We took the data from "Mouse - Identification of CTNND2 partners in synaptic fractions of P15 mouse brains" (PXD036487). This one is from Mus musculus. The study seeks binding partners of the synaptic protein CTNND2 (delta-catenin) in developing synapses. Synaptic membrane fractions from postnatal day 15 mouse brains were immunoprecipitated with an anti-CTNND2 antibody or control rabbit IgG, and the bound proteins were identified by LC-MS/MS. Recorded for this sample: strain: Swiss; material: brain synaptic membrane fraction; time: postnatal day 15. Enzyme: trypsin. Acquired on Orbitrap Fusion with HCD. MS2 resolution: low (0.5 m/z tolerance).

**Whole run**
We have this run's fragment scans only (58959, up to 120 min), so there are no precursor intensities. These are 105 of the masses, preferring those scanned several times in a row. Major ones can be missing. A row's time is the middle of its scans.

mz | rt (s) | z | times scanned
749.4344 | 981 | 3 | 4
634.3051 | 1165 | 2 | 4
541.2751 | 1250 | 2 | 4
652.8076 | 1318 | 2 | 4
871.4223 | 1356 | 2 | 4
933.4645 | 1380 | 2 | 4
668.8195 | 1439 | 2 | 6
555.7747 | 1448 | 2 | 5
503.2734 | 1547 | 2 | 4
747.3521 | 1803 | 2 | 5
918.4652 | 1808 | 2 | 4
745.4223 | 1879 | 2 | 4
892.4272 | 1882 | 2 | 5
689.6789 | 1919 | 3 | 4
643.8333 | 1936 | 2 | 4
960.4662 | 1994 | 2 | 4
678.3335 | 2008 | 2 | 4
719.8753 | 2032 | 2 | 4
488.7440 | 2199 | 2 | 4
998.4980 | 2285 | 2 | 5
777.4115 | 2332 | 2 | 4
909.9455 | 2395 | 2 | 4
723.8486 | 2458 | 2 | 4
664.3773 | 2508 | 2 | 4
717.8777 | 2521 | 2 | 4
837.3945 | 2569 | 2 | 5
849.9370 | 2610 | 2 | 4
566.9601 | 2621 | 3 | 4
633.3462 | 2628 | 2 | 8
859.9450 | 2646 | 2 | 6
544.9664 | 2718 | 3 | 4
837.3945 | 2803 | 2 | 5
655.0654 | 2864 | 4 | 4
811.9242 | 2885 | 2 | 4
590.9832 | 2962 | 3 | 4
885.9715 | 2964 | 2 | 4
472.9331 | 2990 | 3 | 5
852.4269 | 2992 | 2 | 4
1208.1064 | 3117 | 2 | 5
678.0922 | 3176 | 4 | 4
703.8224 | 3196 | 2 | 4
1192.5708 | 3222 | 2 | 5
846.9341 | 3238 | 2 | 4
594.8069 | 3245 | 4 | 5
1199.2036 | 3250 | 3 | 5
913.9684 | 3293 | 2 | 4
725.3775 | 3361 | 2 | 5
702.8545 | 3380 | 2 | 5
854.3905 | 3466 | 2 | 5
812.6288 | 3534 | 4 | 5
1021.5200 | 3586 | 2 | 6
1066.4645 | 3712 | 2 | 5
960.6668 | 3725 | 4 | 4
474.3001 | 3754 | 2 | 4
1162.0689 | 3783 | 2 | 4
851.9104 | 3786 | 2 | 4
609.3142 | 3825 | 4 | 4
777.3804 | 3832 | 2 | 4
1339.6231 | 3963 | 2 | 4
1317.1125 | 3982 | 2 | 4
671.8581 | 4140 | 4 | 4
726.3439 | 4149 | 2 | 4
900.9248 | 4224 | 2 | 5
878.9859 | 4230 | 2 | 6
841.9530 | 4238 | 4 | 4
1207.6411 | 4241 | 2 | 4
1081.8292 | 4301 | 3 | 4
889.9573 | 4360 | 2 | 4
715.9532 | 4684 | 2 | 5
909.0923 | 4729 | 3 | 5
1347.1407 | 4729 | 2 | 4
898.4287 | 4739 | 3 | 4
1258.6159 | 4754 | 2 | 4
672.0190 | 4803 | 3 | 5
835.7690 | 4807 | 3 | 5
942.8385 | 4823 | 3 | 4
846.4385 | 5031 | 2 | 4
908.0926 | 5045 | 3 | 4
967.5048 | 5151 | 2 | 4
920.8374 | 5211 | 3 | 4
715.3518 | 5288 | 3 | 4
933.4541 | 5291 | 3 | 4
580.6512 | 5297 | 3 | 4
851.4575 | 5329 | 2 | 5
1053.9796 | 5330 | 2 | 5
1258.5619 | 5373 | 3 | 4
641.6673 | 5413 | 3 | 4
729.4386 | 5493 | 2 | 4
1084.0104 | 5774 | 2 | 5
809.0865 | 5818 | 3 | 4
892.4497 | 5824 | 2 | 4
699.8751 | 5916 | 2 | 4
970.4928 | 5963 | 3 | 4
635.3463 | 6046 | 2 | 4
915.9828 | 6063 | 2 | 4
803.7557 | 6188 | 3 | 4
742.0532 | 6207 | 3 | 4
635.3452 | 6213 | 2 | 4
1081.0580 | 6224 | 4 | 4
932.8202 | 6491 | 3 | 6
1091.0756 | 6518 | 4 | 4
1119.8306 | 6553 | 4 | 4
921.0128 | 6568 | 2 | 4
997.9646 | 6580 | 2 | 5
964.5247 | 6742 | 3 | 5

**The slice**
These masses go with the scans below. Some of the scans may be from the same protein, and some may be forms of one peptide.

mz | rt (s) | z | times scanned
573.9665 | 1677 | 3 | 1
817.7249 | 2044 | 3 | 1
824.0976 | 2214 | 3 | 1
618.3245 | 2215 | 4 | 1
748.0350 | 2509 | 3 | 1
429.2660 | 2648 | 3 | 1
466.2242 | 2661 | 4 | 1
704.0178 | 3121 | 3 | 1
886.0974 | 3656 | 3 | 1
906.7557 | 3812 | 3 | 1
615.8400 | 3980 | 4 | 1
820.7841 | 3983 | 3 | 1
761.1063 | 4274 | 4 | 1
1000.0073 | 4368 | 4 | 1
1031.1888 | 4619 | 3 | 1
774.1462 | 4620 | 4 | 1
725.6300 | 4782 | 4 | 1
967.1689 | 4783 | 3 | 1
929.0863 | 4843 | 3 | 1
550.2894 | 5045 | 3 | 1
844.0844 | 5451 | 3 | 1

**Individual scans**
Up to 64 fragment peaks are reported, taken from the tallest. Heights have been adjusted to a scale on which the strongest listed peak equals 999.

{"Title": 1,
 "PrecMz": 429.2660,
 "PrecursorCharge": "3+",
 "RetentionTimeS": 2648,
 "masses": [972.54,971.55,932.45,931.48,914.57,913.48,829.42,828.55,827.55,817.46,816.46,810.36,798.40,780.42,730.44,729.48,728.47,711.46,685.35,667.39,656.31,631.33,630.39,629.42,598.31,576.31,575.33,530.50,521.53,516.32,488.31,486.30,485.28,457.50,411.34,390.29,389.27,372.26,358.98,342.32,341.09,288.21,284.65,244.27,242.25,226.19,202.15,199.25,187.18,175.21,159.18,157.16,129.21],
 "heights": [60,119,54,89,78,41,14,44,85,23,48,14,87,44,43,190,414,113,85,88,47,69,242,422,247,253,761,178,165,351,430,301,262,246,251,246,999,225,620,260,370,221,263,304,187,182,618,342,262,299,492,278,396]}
Best match: LIKDAGLSVTLR
Estimated confidence: firm
Identified fragments: 157.16 [y1-H2O]; 175.21 [y1]; 199.25 [a2]; 288.21 [y2]; 372.26 [y3-NH3]; 389.27 [y3]; 390.29 [y3 iso1]; 488.31 [y4]; 521.53 [y10-H2O(2+)]; 530.50 [y10(2+)]; 575.33 [y5]; 576.31 [y5 iso1]; 598.31 [b6]; 711.46 [b7]; 780.42 [b8-H2O]; 798.40 [b8]; 816.46 [y8]; 817.46 [y8 iso1]; 913.48 [y9-H2O]; 914.57 [y9-NH3]; 931.48 [y9]; 932.45 [y9 iso1]

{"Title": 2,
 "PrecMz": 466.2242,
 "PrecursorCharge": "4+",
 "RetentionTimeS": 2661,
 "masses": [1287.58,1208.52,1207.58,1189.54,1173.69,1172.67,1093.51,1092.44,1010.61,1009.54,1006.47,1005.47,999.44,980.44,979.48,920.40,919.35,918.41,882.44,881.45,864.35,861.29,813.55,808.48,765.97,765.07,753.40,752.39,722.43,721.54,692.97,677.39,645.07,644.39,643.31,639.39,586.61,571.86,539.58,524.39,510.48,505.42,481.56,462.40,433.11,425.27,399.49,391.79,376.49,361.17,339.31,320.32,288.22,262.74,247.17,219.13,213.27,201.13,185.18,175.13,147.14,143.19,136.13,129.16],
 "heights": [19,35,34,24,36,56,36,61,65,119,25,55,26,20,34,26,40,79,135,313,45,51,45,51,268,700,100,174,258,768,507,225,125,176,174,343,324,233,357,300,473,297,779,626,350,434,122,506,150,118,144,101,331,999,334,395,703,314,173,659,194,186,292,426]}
Best match: MDSSGPDYKELDVHLR
Estimated confidence: firm
Identified fragments: 136.13 [immonium Y]; 175.13 [y1]; 213.27 [y3(2+)]; 219.13 [a2]; 247.17 [b2]; 262.74 [y4(2+)]; 288.22 [y2]; 320.32 [y5(2+)]; 391.79 [y9(3+)]; 425.27 [y3]; 481.56 [y12(3+)]; 505.42 [y8(2+)]; 510.48 [y13(3+)]; 524.39 [y4]; 539.58 [y14(3+)]; 586.61 [y9(2+)]; 639.39 [y5]; 644.39 [y10(2+)]; 692.97 [y11(2+)]; 721.54 [y12(2+)]; 752.39 [y6]; 753.40 [y6 iso1]; 765.07 [y13(2+)]; 808.48 [y14(2+)]; 881.45 [y7]; 882.44 [y7 iso1]; 1009.54 [y8]; 1010.61 [y8 iso1]; 1092.44 [b10-H2O]; 1093.51 [b10-H2O iso1]; 1172.67 [y9]; 1173.69 [y9 iso1]; 1287.58 [y10]

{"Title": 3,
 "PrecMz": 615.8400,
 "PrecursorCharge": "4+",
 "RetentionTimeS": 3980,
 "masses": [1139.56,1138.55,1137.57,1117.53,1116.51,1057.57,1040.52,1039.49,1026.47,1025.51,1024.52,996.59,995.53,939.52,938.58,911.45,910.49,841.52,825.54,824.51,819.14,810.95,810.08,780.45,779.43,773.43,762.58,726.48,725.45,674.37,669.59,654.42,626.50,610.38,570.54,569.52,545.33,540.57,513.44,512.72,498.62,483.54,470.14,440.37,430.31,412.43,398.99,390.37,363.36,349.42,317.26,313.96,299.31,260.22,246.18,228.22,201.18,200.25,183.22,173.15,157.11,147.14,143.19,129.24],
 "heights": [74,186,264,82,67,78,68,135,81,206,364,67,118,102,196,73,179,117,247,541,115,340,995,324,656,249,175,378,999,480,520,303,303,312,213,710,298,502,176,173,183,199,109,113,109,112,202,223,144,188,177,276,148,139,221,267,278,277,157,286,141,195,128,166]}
Best match: VGDRILAVNGQSIINMPHADIVK
Estimated confidence: firm
Identified fragments: 147.14 [y1]; 157.11 [b2]; 246.18 [y2]; 363.36 [b7(2+)]; 390.37 [y7(2+)]; 545.33 [y5]; 569.52 [y10(2+)]; 654.42 [b6]; 669.59 [y12(2+)]; 725.45 [b7]; 726.48 [b7 iso1]; 779.43 [y7]; 780.45 [y7 iso1]; 810.08 [y15-H2O(2+)]; 819.14 [y15(2+)]; 824.51 [b8]; 825.54 [b8 iso1]; 841.52 [b16(2+)]; 910.49 [y8]; 911.45 [y8 iso1]; 938.58 [b9]; 939.52 [b9 iso1]; 995.53 [b10]; 996.59 [b10 iso1]; 1024.52 [y9]; 1025.51 [y9 iso1]; 1137.57 [y10]; 1138.55 [y10 iso1]

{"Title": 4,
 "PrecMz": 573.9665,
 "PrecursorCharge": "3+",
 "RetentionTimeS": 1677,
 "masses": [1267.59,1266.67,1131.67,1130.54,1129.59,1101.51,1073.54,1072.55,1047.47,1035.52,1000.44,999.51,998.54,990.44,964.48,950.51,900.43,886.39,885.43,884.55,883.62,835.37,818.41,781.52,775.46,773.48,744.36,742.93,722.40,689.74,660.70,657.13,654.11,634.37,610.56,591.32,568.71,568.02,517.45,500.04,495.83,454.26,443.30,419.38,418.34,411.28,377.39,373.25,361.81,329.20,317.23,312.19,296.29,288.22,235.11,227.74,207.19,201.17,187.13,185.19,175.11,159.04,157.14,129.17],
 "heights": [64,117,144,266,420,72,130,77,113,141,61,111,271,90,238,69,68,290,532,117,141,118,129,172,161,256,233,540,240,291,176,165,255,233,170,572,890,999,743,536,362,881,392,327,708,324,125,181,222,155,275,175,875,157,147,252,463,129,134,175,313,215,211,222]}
Best match: THRYVIDLMHHAAR
Estimated confidence: firm
Identified fragments: 157.14 [y1-H2O]; 159.04 [y3(2+)]; 175.11 [y1]; 227.74 [y4(2+)]; 296.29 [y5(2+) or b7(3+)]; 317.23 [y3]; 329.20 [b5(2+)]; 361.81 [y6(2+)]; 418.34 [y7(2+)]; 443.30 [b7(2+)]; 454.26 [y4]; 500.04 [b8(2+)]; 568.02 [precursor-H2O(3+)]; 591.32 [y5]; 722.40 [y6]; 773.48 [b13(2+)]; 818.41 [y7-NH3]; 835.37 [y7]; 885.43 [b7]; 886.39 [b7 iso1]; 950.51 [y8]; 998.54 [b8]; 999.51 [b8 iso1]; 1101.51 [a9]; 1129.59 [b9]; 1130.54 [b9 iso1]; 1266.67 [b10]; 1267.59 [b10 iso1]

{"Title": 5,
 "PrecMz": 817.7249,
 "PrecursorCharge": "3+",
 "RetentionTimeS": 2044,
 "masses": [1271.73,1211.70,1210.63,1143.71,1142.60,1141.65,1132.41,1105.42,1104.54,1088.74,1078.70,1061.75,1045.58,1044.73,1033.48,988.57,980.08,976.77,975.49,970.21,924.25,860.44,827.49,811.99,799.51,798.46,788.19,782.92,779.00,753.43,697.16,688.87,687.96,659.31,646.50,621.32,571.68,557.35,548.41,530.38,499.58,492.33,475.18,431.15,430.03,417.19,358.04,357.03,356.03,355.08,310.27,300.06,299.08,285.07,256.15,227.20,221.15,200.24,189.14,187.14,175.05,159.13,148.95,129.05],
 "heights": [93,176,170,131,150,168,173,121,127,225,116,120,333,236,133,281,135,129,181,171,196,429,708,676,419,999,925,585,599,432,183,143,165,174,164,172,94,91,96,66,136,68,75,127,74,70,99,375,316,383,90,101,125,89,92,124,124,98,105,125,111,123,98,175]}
Best match: RQPLMGDPEGEHEDQKQISSVA
Estimated confidence: firm
Identified fragments: 129.05 [a1]; 189.14 [y2]; 285.07 [b2]; 621.32 [y11(2+)]; 697.16 [b18(3+)]; 779.00 [y14(2+)]; 788.19 [b21(3+)]; 798.46 [b7]; 799.51 [b7 iso1]; 811.99 [precursor-H2O(3+)]; 827.49 [y15(2+)]; 860.44 [y8]; 975.49 [y9]; 988.57 [b17(2+)]; 1088.74 [b19(2+)]; 1104.54 [y10]; 1132.41 [b20(2+)]; 1210.63 [b11]

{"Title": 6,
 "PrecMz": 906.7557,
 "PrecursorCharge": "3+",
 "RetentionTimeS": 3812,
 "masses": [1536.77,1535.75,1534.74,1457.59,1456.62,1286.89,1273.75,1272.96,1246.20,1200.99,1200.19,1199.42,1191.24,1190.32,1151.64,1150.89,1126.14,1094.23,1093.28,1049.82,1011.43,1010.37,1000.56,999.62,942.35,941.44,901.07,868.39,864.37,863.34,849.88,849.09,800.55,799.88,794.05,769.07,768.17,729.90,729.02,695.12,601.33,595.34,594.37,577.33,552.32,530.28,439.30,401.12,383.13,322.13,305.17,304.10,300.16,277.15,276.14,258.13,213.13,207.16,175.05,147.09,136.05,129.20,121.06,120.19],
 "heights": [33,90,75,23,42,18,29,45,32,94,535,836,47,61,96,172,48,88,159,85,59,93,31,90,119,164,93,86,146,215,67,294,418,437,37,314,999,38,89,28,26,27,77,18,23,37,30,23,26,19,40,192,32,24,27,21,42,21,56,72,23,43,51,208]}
Best match: SSFPDSTEAFDPRKPDPYELYEK
Estimated confidence: firm
Identified fragments: 120.19 [immonium F]; 129.20 [y1-H2O]; 136.05 [immonium Y]; 175.05 [b2]; 258.13 [y2-H2O]; 276.14 [y2]; 304.10 [b3-H2O]; 322.13 [b3]; 401.12 [b4-H2O]; 439.30 [y3]; 552.32 [y4]; 729.02 [y18(3+)]; 768.17 [y12(2+)]; 799.88 [y20(3+)]; 849.09 [y21(3+)]; 901.07 [precursor-H2O(3+)]; 941.44 [y7]; 942.35 [y7 iso1]; 1010.37 [b18-H2O(2+)]; 1049.82 [y17(2+)]; 1093.28 [y18(2+)]; 1150.89 [y19(2+)]; 1199.42 [y20(2+)]; 1534.74 [y12]

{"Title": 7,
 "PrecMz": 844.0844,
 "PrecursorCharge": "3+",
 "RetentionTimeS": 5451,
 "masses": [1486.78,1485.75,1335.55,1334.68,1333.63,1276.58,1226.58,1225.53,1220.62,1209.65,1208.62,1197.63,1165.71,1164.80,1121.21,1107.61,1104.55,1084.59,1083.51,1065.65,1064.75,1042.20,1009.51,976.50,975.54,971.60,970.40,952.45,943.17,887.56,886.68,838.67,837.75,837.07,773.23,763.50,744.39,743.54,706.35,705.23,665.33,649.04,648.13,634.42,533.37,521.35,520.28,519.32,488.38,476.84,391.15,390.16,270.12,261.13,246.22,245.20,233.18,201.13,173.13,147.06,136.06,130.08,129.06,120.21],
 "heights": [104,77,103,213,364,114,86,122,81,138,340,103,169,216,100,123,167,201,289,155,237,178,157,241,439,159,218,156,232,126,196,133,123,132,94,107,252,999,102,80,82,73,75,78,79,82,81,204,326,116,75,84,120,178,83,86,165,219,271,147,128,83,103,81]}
Best match: KSNMGFGFTIIGGDEPDEFLQVK at M+1
Estimated confidence: firm
Identified fragments: 120.21 [immonium F]; 129.06 [y1-H2O]; 147.06 [y1]; 246.22 [y2]; 488.38 [y8(2+)]; 533.37 [b10-H2O(2+)]; 634.42 [y5]; 665.33 [b6]; 705.23 [b7-NH3]; 763.50 [y6]; 837.75 [precursor-H2O(3+)]; 952.45 [b9-H2O]; 970.40 [b9]; 975.54 [y8]; 976.50 [y8 iso1]; 1083.51 [b10]; 1084.59 [b10 iso1]; 1104.55 [y9]; 1276.58 [y11]; 1333.63 [y12]; 1334.68 [y12 iso1]

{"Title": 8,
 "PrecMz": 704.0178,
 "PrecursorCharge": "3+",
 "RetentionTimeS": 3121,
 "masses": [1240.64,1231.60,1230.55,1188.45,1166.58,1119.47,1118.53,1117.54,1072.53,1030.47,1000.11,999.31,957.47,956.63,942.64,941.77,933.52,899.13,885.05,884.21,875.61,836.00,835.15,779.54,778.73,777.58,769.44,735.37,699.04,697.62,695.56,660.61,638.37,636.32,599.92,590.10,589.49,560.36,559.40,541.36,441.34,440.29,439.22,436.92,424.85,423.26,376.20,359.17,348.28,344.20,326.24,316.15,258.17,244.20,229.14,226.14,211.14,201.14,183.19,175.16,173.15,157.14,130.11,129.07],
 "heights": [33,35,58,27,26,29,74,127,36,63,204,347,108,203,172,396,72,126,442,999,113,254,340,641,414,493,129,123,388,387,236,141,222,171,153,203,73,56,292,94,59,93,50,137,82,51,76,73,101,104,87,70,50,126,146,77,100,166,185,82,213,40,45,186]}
Best match: IDDPIYGTYYVDHINRR
Estimated confidence: firm
Identified fragments: 157.14 [y1-H2O]; 175.16 [y1]; 201.14 [a2]; 211.14 [b2-H2O]; 229.14 [b2]; 316.15 [a3]; 326.24 [b3-H2O]; 344.20 [b3]; 348.28 [y5(2+)]; 423.26 [b4-H2O]; 541.36 [y4-NH3]; 695.56 [y5]; 697.62 [y11(2+)]; 835.15 [y13(2+)]; 875.61 [b8 or y14-NH3(2+)]; 884.21 [y14(2+)]; 941.77 [y15(2+)]; 999.31 [y16(2+)]; 1072.53 [y8]

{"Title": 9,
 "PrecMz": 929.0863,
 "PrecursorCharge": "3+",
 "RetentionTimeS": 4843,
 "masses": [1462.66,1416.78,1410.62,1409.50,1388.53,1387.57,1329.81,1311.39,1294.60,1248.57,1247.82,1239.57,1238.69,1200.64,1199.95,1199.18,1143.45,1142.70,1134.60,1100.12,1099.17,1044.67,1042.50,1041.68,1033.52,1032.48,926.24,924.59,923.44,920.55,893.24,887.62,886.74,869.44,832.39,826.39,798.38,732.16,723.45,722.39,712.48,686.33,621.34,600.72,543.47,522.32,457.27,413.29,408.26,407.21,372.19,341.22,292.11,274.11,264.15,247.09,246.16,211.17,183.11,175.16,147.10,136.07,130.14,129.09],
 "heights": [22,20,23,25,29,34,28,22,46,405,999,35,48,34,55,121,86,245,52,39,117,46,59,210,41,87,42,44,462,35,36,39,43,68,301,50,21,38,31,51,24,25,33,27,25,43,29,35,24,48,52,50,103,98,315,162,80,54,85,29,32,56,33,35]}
Best match: QYPLSDYRQPQDFDYFTVDMEK
Estimated confidence: firm
Identified fragments: 129.09 [y1-H2O]; 136.07 [immonium Y]; 147.10 [y1]; 264.15 [a2]; 274.11 [b2-H2O]; 292.11 [b2]; 372.19 [b3-NH3]; 407.21 [y3]; 522.32 [y4]; 621.34 [y5]; 686.33 [b6-H2O]; 722.39 [y6]; 723.45 [y6 iso1]; 832.39 [y20(3+)]; 869.44 [y7]; 923.44 [precursor-H2O(3+)]; 1032.48 [y8]; 1033.52 [y8 iso1]; 1041.68 [y16(2+)]; 1099.17 [y17(2+)]; 1142.70 [y18(2+)]; 1199.18 [y19(2+)]; 1238.69 [y20-H2O(2+)]; 1247.82 [y20(2+)]; 1294.60 [y10]; 1409.50 [y11]; 1410.62 [y11 iso1]

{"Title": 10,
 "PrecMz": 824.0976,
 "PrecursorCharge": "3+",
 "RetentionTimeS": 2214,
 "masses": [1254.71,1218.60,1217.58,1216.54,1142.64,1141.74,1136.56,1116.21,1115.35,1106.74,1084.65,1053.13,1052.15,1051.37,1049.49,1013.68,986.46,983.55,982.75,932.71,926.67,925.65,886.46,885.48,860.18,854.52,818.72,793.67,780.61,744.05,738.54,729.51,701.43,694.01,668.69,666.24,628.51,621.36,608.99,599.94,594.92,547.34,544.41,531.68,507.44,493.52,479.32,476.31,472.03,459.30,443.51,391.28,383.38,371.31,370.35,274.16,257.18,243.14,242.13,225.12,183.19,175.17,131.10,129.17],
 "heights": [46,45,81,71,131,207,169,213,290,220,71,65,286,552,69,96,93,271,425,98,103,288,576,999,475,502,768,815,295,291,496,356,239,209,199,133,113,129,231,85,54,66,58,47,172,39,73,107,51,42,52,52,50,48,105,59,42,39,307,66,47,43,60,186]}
Best match: LQQHNMPHTELGAKPLQAPGFR
Estimated confidence: firm
Identified fragments: 175.17 [y1]; 225.12 [b2-NH3]; 242.13 [b2]; 274.16 [y5(2+)]; 370.35 [b3]; 443.51 [y8(2+)]; 459.30 [y4-NH3]; 476.31 [y4]; 479.32 [a4]; 507.44 [y9(2+) or b4]; 544.41 [b9(2+)]; 547.34 [y5]; 608.99 [b10(2+)]; 621.36 [b5]; 694.01 [b12(2+)]; 701.43 [y19(3+)]; 729.51 [b13(2+)]; 744.05 [y20(3+)]; 793.67 [b14(2+)]; 860.18 [y16(2+)]; 885.48 [y8]; 886.46 [y8 iso1]; 925.65 [y17(2+)]; 982.75 [y18(2+)]; 986.46 [b8]; 1013.68 [y9]; 1051.37 [y19(2+)]; 1084.65 [y10]; 1115.35 [y20(2+)]; 1141.74 [y11]; 1142.64 [y11 iso1]; 1216.54 [b10]; 1254.71 [y12]

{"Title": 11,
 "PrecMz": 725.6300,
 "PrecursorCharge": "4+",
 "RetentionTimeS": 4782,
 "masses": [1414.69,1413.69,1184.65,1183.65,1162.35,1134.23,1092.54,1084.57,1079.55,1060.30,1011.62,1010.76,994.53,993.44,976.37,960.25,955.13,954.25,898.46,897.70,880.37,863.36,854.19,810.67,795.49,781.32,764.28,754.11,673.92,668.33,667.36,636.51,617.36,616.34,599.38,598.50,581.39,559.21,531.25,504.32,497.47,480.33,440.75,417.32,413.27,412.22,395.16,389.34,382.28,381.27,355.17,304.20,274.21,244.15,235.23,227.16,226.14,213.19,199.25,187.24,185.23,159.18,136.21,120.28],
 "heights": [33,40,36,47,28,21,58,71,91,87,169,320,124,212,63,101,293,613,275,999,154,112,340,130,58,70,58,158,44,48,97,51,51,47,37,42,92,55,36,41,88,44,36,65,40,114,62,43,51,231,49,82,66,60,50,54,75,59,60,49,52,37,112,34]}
Best match: ENEGFGFVIISSLNRPESGATITVPHK
Estimated confidence: firm
Identified fragments: 226.14 [b2-H2O]; 244.15 [b2]; 355.17 [b3-H2O]; 381.27 [y3]; 382.28 [y3 iso1]; 412.22 [b4-H2O]; 413.27 [b4-H2O iso1]; 480.33 [y4]; 559.21 [b5-H2O]; 581.39 [y5]; 616.34 [b6-H2O]; 754.11 [y14(2+)]; 764.28 [b7-NH3]; 781.32 [b7]; 795.49 [y7]; 810.67 [y15(2+)]; 854.19 [y16(2+)]; 863.36 [b8-NH3]; 880.37 [b8]; 897.70 [y17(2+)]; 954.25 [y18(2+)]; 993.44 [b9]; 994.53 [b9 iso1]; 1010.76 [y19(2+)]; 1060.30 [y20(2+)]; 1162.35 [y22(2+)]

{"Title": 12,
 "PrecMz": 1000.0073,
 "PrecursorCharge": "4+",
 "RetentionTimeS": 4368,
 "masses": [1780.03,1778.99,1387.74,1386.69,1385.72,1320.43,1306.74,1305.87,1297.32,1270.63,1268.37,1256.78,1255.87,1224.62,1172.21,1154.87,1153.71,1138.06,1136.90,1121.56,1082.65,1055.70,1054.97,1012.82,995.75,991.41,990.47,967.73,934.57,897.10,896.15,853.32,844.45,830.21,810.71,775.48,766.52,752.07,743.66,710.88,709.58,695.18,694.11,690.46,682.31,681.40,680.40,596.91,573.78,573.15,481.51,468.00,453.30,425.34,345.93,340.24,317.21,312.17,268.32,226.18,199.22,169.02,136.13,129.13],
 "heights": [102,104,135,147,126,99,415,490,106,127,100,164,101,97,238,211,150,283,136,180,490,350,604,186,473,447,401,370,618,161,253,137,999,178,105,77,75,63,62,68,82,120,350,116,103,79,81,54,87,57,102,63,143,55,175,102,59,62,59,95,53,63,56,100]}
Best match: TPKPMMDRWENQGSPQTSLSAPAVPQNLPFPPALHR at M+1
Estimated confidence: fair
Alternatives: TPKPMMDRWEN[+0.9840]QGSPQTSLSAPAVPQNLPFPPALHR - speculative
The extra dalton could be deamidation or an isotope peak.
Identified fragments (top candidate): 199.22 [b2]; 312.17 [y2]; 345.93 [y6(2+)]; 425.34 [y3]; 468.00 [y8(2+)]; 690.46 [y6]; 694.11 [b11(2+) or y12(2+)]; 743.66 [y13(2+)]; 830.21 [b14(2+)]; 934.57 [y8]; 1121.56 [y21(2+)]; 1136.90 [b20(2+)]; 1172.21 [b21(2+)]; 1305.87 [y25(2+) or b24(2+)]; 1386.69 [b11 or y12]

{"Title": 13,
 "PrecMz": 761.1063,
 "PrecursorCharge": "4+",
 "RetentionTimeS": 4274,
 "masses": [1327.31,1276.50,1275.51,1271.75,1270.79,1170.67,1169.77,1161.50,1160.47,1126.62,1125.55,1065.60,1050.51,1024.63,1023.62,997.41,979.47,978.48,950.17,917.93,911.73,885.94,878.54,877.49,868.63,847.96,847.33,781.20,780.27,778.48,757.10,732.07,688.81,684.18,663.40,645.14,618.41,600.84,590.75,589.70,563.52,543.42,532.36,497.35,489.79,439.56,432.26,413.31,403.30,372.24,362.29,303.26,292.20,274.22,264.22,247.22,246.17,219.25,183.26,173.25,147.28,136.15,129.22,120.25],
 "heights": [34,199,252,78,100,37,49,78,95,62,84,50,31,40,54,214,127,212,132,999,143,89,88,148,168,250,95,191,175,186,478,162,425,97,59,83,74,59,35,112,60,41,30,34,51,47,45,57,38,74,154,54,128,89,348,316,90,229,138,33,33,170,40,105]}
Against scan 9, this peptide measures about 256.16 Da heavier. Recurring here: that scan's b2 and y1. Shifted by that mass: scan 9's y3 to 663.40 (y6 here), y4 to 778.48 (y7 here), y5 to 877.49 (y8 here), y6 to 978.48 (y9 here), y7 to 1125.55 (y10 here).
Best match: QYPLSDYRQPQDFDYFTVDMEKGAK
Estimated confidence: firm
Identified fragments: 120.25 [immonium F]; 136.15 [immonium Y]; 147.28 [y1]; 264.22 [a2]; 274.22 [b2-H2O]; 292.20 [b2]; 372.24 [b3-NH3]; 403.30 [y4]; 489.79 [y9(2+)]; 532.36 [y5]; 563.52 [y10(2+)]; 645.14 [y11(2+)]; 663.40 [y6]; 688.81 [b11(2+)]; 778.48 [y7]; 780.27 [y19(3+)]; 868.63 [b14-H2O(2+)]; 877.49 [y8]; 878.54 [y8 iso1]; 917.93 [y23(3+)]; 950.17 [b15-H2O(2+)]; 978.48 [y9]; 979.47 [y9 iso1]; 1023.62 [b8]; 1024.63 [b8 iso1]; 1125.55 [y10]; 1126.62 [y10 iso1]; 1169.77 [y19(2+)]; 1270.79 [y21(2+)]; 1327.31 [y22(2+)]

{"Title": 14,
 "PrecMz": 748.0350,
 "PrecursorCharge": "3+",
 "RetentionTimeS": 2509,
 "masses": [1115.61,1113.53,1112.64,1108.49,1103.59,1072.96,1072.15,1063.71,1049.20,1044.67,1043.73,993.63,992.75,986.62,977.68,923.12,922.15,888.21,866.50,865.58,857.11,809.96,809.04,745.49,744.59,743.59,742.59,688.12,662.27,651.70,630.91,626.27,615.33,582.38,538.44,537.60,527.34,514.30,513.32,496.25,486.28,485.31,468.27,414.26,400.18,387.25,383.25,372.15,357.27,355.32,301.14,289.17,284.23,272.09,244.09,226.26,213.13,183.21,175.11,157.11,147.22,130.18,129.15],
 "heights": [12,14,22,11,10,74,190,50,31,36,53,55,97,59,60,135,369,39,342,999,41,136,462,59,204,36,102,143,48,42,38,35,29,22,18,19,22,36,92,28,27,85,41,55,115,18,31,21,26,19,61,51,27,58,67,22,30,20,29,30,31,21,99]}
Best match: VGDQIIEINGESTRDMTHAR
Estimated confidence: firm
Identified fragments: 129.15 [a2]; 175.11 [y1]; 244.09 [a3]; 272.09 [b3]; 400.18 [b4]; 485.31 [a5]; 496.25 [b5-NH3]; 513.32 [b5]; 514.30 [b5 iso1]; 615.33 [y5]; 626.27 [b6]; 630.91 [y11(2+)]; 688.12 [y12(2+)]; 744.59 [y13(2+)]; 809.04 [y14(2+)]; 865.58 [y15(2+)]; 922.15 [y16(2+)]; 1043.73 [y18(2+)]; 1072.15 [y19(2+)]

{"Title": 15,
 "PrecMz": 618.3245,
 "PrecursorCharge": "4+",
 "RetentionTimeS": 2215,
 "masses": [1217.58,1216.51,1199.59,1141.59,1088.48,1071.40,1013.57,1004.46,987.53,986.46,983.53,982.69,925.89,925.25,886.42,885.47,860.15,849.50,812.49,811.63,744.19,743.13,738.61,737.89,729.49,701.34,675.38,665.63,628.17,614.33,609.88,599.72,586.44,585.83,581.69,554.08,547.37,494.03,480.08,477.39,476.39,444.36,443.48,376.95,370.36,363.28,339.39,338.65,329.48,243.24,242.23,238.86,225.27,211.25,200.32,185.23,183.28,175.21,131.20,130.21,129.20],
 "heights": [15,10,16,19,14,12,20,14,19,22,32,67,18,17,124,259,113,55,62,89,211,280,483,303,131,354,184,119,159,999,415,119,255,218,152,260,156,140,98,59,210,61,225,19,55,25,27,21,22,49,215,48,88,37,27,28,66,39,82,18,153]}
Same neutral mass as scan 10, at another charge and at about the same time. Shared peaks include that scan's y1, y4, y5, y8, y8(2+), y16(2+), y18(2+) and y19(3+).
Best match: LQQHNMPHTELGAKPLQAPGFR
Estimated confidence: firm
Identified fragments: 175.21 [y1]; 225.27 [b2-NH3]; 238.86 [y4(2+)]; 242.23 [b2]; 370.36 [b3]; 443.48 [y8(2+)]; 476.39 [y4]; 477.39 [y4 iso1]; 494.03 [b8(2+)]; 547.37 [y5]; 599.72 [b16(3+)]; 628.17 [y12(2+)]; 665.63 [b11(2+)]; 675.38 [y6]; 701.34 [y19(3+)]; 729.49 [b13(2+)]; 737.89 [y20-H2O(3+)]; 743.13 [y14(2+)]; 811.63 [y15(2+)]; 849.50 [b7]; 860.15 [y16(2+)]; 885.47 [y8]; 886.42 [y8 iso1]; 982.69 [y18(2+)]; 986.46 [b8]

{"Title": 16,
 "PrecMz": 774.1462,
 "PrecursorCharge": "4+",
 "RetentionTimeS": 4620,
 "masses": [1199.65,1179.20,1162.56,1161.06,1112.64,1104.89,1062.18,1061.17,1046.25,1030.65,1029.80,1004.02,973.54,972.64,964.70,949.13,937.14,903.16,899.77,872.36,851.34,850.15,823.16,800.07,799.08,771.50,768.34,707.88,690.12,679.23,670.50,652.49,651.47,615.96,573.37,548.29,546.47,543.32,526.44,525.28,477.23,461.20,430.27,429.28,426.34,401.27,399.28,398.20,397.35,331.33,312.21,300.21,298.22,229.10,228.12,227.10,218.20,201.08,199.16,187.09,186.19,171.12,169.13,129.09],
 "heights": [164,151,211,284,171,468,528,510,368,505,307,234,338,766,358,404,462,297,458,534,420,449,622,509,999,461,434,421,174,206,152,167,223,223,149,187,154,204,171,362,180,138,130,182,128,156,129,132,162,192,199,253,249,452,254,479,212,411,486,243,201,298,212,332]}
Best match: LLAVGTSEISPQAIDPHAEGQIGQMAAMQK at M+2
Estimated confidence: good
Identified fragments: 129.09 [y1-H2O]; 199.16 [a2]; 227.10 [b2]; 298.22 [b3]; 397.35 [b4]; 426.34 [a5]; 477.23 [y4]; 548.29 [y5]; 679.23 [y6]; 707.88 [y20(3+)]; 771.50 [b8]; 799.08 [y15(2+)]; 1061.17 [y20(2+)]; 1104.89 [y21(2+)]; 1161.06 [y22(2+)]; 1162.56 [y11]

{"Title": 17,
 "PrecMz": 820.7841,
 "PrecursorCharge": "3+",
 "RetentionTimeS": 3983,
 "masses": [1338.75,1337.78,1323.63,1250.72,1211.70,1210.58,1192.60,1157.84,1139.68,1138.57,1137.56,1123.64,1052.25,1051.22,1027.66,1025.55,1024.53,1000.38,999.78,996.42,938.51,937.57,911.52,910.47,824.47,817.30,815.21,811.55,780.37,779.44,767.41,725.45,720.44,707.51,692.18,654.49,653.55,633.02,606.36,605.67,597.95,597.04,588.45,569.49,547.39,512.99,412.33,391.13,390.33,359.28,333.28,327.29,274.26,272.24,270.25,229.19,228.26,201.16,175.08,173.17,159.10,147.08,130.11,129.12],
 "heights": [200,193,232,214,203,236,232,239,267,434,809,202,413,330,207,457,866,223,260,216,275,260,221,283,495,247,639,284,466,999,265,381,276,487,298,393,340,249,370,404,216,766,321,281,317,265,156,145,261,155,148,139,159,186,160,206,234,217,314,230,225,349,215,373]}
The same neutral mass as scan 3, in a different charge state and at about the same time. Recurring here: that scan's b9, y1, y7, y7(2+), y8, y9, y10 and y10(2+).
Best match: VGDRILAVNGQSIINMPHADIVK
Estimated confidence: firm
Identified fragments: 129.12 [a2 or y1-H2O]; 147.08 [y1]; 272.24 [b3]; 359.28 [y3]; 390.33 [y7(2+)]; 512.99 [y9(2+)]; 569.49 [y10(2+)]; 597.04 [b12-H2O(2+) or y17-H2O(3+)]; 605.67 [b12(2+)]; 653.55 [b13-H2O(2+)]; 654.49 [b6]; 725.45 [b7]; 767.41 [b15-NH3(2+) or b15-H2O(2+)]; 779.44 [y7]; 780.37 [y7 iso1]; 824.47 [b8]; 910.47 [y8]; 938.51 [b9]; 1024.53 [y9]; 1025.55 [y9 iso1]; 1123.64 [b11]; 1137.56 [y10]; 1138.57 [y10 iso1]; 1157.84 [b22(2+)]; 1192.60 [b12-H2O]; 1210.58 [b12]; 1211.70 [b12 iso1]; 1250.72 [y11]; 1323.63 [b13]; 1337.78 [y12]; 1338.75 [y12 iso1]

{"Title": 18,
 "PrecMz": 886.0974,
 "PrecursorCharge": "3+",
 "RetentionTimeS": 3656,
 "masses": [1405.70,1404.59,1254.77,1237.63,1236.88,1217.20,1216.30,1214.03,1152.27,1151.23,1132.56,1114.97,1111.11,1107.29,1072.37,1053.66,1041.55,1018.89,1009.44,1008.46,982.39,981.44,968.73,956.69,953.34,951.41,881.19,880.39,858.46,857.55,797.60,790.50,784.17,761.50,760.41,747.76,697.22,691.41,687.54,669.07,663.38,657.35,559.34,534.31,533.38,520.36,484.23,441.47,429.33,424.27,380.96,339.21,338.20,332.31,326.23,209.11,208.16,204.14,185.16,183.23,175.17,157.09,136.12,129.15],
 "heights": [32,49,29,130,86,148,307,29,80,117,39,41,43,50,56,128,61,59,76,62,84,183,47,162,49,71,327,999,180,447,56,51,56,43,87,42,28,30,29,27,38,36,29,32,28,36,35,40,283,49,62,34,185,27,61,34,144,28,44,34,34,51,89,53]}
Best match: QPPLDYRQPPGGDYSQPPPLDYR
Estimated confidence: good
Identified fragments: 136.12 [immonium Y]; 157.09 [y1-H2O]; 175.17 [y1]; 208.16 [b2-H2O]; 332.31 [y5(2+)]; 338.20 [y2]; 380.96 [y6(2+)]; 429.33 [y7(2+)]; 533.38 [b5-H2O]; 534.31 [b5-NH3]; 663.38 [y5]; 760.41 [y6]; 761.50 [y6 iso1]; 857.55 [y7]; 858.46 [y7 iso1]; 880.39 [precursor-H2O(3+)]; 981.44 [b8-NH3]; 982.39 [b8-NH3 iso1]; 1053.66 [y18(2+)]; 1072.37 [y9]; 1111.11 [y19(2+)]; 1151.23 [b21-H2O(2+)]; 1216.30 [y21(2+)]

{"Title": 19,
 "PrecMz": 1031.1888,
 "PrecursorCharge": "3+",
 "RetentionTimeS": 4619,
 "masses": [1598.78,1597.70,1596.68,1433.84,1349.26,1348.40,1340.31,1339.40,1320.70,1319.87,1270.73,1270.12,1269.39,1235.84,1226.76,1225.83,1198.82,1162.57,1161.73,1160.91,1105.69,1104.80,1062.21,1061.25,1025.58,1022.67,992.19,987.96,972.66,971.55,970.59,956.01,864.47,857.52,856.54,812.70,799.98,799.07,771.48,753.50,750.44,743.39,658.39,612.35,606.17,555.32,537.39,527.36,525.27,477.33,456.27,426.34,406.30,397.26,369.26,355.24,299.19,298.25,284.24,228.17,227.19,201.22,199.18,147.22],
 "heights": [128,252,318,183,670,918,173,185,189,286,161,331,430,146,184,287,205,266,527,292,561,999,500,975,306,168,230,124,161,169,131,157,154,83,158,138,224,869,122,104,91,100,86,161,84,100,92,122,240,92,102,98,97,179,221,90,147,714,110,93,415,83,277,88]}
Best match: LLAVGTSEISPQAIDPHAEGQIGQMAAMQK
Estimated confidence: firm
Identified fragments: 147.22 [y1]; 199.18 [a2]; 227.19 [b2]; 298.25 [b3]; 369.26 [a4]; 397.26 [b4]; 406.30 [y3]; 426.34 [a5]; 477.33 [y4]; 537.39 [b6-H2O]; 555.32 [b6]; 743.39 [a8]; 750.44 [y14(2+)]; 753.50 [b8-H2O]; 771.48 [b8]; 799.07 [y15(2+)]; 864.47 [y8]; 956.01 [y28(3+)]; 971.55 [b10]; 1025.58 [precursor-H2O(3+)]; 1061.25 [y20(2+)]; 1104.80 [y21(2+)]; 1160.91 [y22(2+)]; 1162.57 [y11]; 1225.83 [y23(2+)]; 1269.39 [y24(2+)]; 1319.87 [y25(2+)]; 1348.40 [y26(2+)]; 1596.68 [y15]; 1597.70 [y15 iso1]

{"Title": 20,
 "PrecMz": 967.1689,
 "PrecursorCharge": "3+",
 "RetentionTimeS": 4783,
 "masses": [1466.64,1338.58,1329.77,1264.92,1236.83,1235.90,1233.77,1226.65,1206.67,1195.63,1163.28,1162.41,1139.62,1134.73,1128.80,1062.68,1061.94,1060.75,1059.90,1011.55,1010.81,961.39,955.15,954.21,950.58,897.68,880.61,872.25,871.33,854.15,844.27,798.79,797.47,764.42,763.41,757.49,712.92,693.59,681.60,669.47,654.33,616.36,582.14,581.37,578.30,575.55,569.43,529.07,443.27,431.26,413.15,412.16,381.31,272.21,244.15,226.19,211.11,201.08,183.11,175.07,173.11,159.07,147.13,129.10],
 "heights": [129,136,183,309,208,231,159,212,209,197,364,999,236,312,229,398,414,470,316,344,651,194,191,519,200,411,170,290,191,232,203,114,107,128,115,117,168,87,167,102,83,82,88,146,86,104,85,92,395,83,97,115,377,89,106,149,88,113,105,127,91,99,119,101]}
The same neutral mass as scan 11, in a different charge state and at about the same time. The peaks in common include scan 11's b8, y3, y5, y16(2+), y17(2+), y18(2+), y20(2+) and y22(2+).
Best match: ENEGFGFVIISSLNRPESGATITVPHK
Estimated confidence: firm
Identified fragments: 147.13 [y1]; 226.19 [b2-H2O]; 244.15 [b2]; 381.31 [y3]; 412.16 [b4-H2O]; 581.37 [y5]; 616.36 [b6-H2O]; 763.41 [b7-H2O]; 764.42 [b7-NH3]; 854.15 [y16(2+)]; 872.25 [b16-H2O(2+)]; 880.61 [b8]; 897.68 [y17(2+)]; 954.21 [y18(2+)]; 961.39 [precursor-H2O(3+)]; 1010.81 [y10 or y19(2+)]; 1059.90 [y20(2+)]; 1139.62 [y11]; 1162.41 [y22(2+)]; 1235.90 [y23(2+)]

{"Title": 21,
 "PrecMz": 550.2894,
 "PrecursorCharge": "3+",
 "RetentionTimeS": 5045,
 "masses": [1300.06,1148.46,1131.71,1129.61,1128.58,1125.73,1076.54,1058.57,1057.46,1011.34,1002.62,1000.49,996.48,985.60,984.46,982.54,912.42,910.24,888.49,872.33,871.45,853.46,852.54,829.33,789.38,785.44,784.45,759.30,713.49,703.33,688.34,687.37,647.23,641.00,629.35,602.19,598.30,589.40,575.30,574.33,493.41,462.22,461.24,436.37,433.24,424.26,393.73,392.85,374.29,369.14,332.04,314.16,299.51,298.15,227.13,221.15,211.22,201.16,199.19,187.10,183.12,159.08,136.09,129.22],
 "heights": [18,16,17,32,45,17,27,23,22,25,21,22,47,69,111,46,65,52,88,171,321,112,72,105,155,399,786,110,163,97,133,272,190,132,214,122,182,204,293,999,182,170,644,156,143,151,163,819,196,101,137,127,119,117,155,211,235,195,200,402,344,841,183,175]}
Best match: SVEDSFLSPIISQAR
Estimated confidence: firm
Identified fragments: 159.08 [a2]; 187.10 [b2]; 298.15 [b3-H2O]; 374.29 [y3]; 392.85 [y7(2+)]; 424.26 [b8-H2O(2+)]; 433.24 [b8(2+)]; 436.37 [y8(2+)]; 461.24 [y4]; 462.22 [y4 iso1]; 574.33 [y5]; 575.30 [y5 iso1]; 629.35 [b12-H2O(2+)]; 647.23 [b6-H2O]; 687.37 [y6]; 688.34 [y6 iso1]; 784.45 [y7]; 785.44 [y7 iso1]; 853.46 [y8-H2O]; 871.45 [y8]; 872.33 [y8 iso1]; 984.46 [y9]; 985.60 [y9 iso1]; 1057.46 [b10-H2O]; 1131.71 [y10]

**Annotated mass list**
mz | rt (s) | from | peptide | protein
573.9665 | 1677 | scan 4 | THRYVIDLMHHAAR | Magi2
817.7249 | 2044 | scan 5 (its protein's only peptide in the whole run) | RQPLMGDPEGEHEDQKQISSVA | Lrtm2 (rests on one peptide)
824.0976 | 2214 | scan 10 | LQQHNMPHTELGAKPLQAPGFR | Magi2
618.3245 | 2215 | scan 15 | LQQHNMPHTELGAKPLQAPGFR | Magi2
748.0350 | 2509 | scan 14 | VGDQIIEINGESTRDMTHAR | Magi2
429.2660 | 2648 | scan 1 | LIKDAGLSVTLR | Magi2
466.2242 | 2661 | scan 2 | MDSSGPDYKELDVHLR | Magi2
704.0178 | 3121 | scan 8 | IDDPIYGTYYVDHINRR | Magi2
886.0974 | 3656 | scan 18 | QPPLDYRQPPGGDYSQPPPLDYR | Magi2
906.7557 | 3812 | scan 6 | SSFPDSTEAFDPRKPDPYELYEK | Magi2
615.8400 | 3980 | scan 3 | VGDRILAVNGQSIINMPHADIVK | Magi2
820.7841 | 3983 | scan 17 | VGDRILAVNGQSIINMPHADIVK | Magi2
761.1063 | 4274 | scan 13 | QYPLSDYRQPQDFDYFTVDMEKGAK | Magi2
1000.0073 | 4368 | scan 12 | TPKPMMDRWENQGSPQTSLSAPAVPQNLPFPPALHR at M+1 (uncertain) | Magi2, if the peptide is right
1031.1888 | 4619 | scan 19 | LLAVGTSEISPQAIDPHAEGQIGQMAAMQK | Ttbk2
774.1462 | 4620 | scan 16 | LLAVGTSEISPQAIDPHAEGQIGQMAAMQK at M+2 | Ttbk2
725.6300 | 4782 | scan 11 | ENEGFGFVIISSLNRPESGATITVPHK | Magi2
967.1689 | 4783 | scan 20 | ENEGFGFVIISSLNRPESGATITVPHK | Magi2
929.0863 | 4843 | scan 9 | QYPLSDYRQPQDFDYFTVDMEK | Magi2
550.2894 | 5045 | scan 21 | SVEDSFLSPIISQAR | Ttbk2
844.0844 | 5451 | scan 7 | KSNMGFGFTIIGGDEPDEFLQVK at M+1 | Magi2

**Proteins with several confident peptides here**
- Scans 1, 2, 3, 4, 6, 7, 8, 9, 10, 11, 13, 14, 15, 17, 18 and 20: 13 peptides of Membrane-associated guanylate kinase, WW and PDZ domain-containing protein 2 (Magi2, Q9WVQ1). These scans cover residues 356-372, 386-407, 430-452, 725-747, 766-781, 836-849, 926-952, 970-1004, 1093-1115, 1123-1147 and 1182-1201 of its 1275 residues. Scan 12 may belong here too.
- Scans 16, 19 and 21: 2 peptides of Tau-tubulin kinase 2 (Ttbk2, Q3UVR3). These scans cover residues 845-874 and 1034-1048 of its 1243 residues.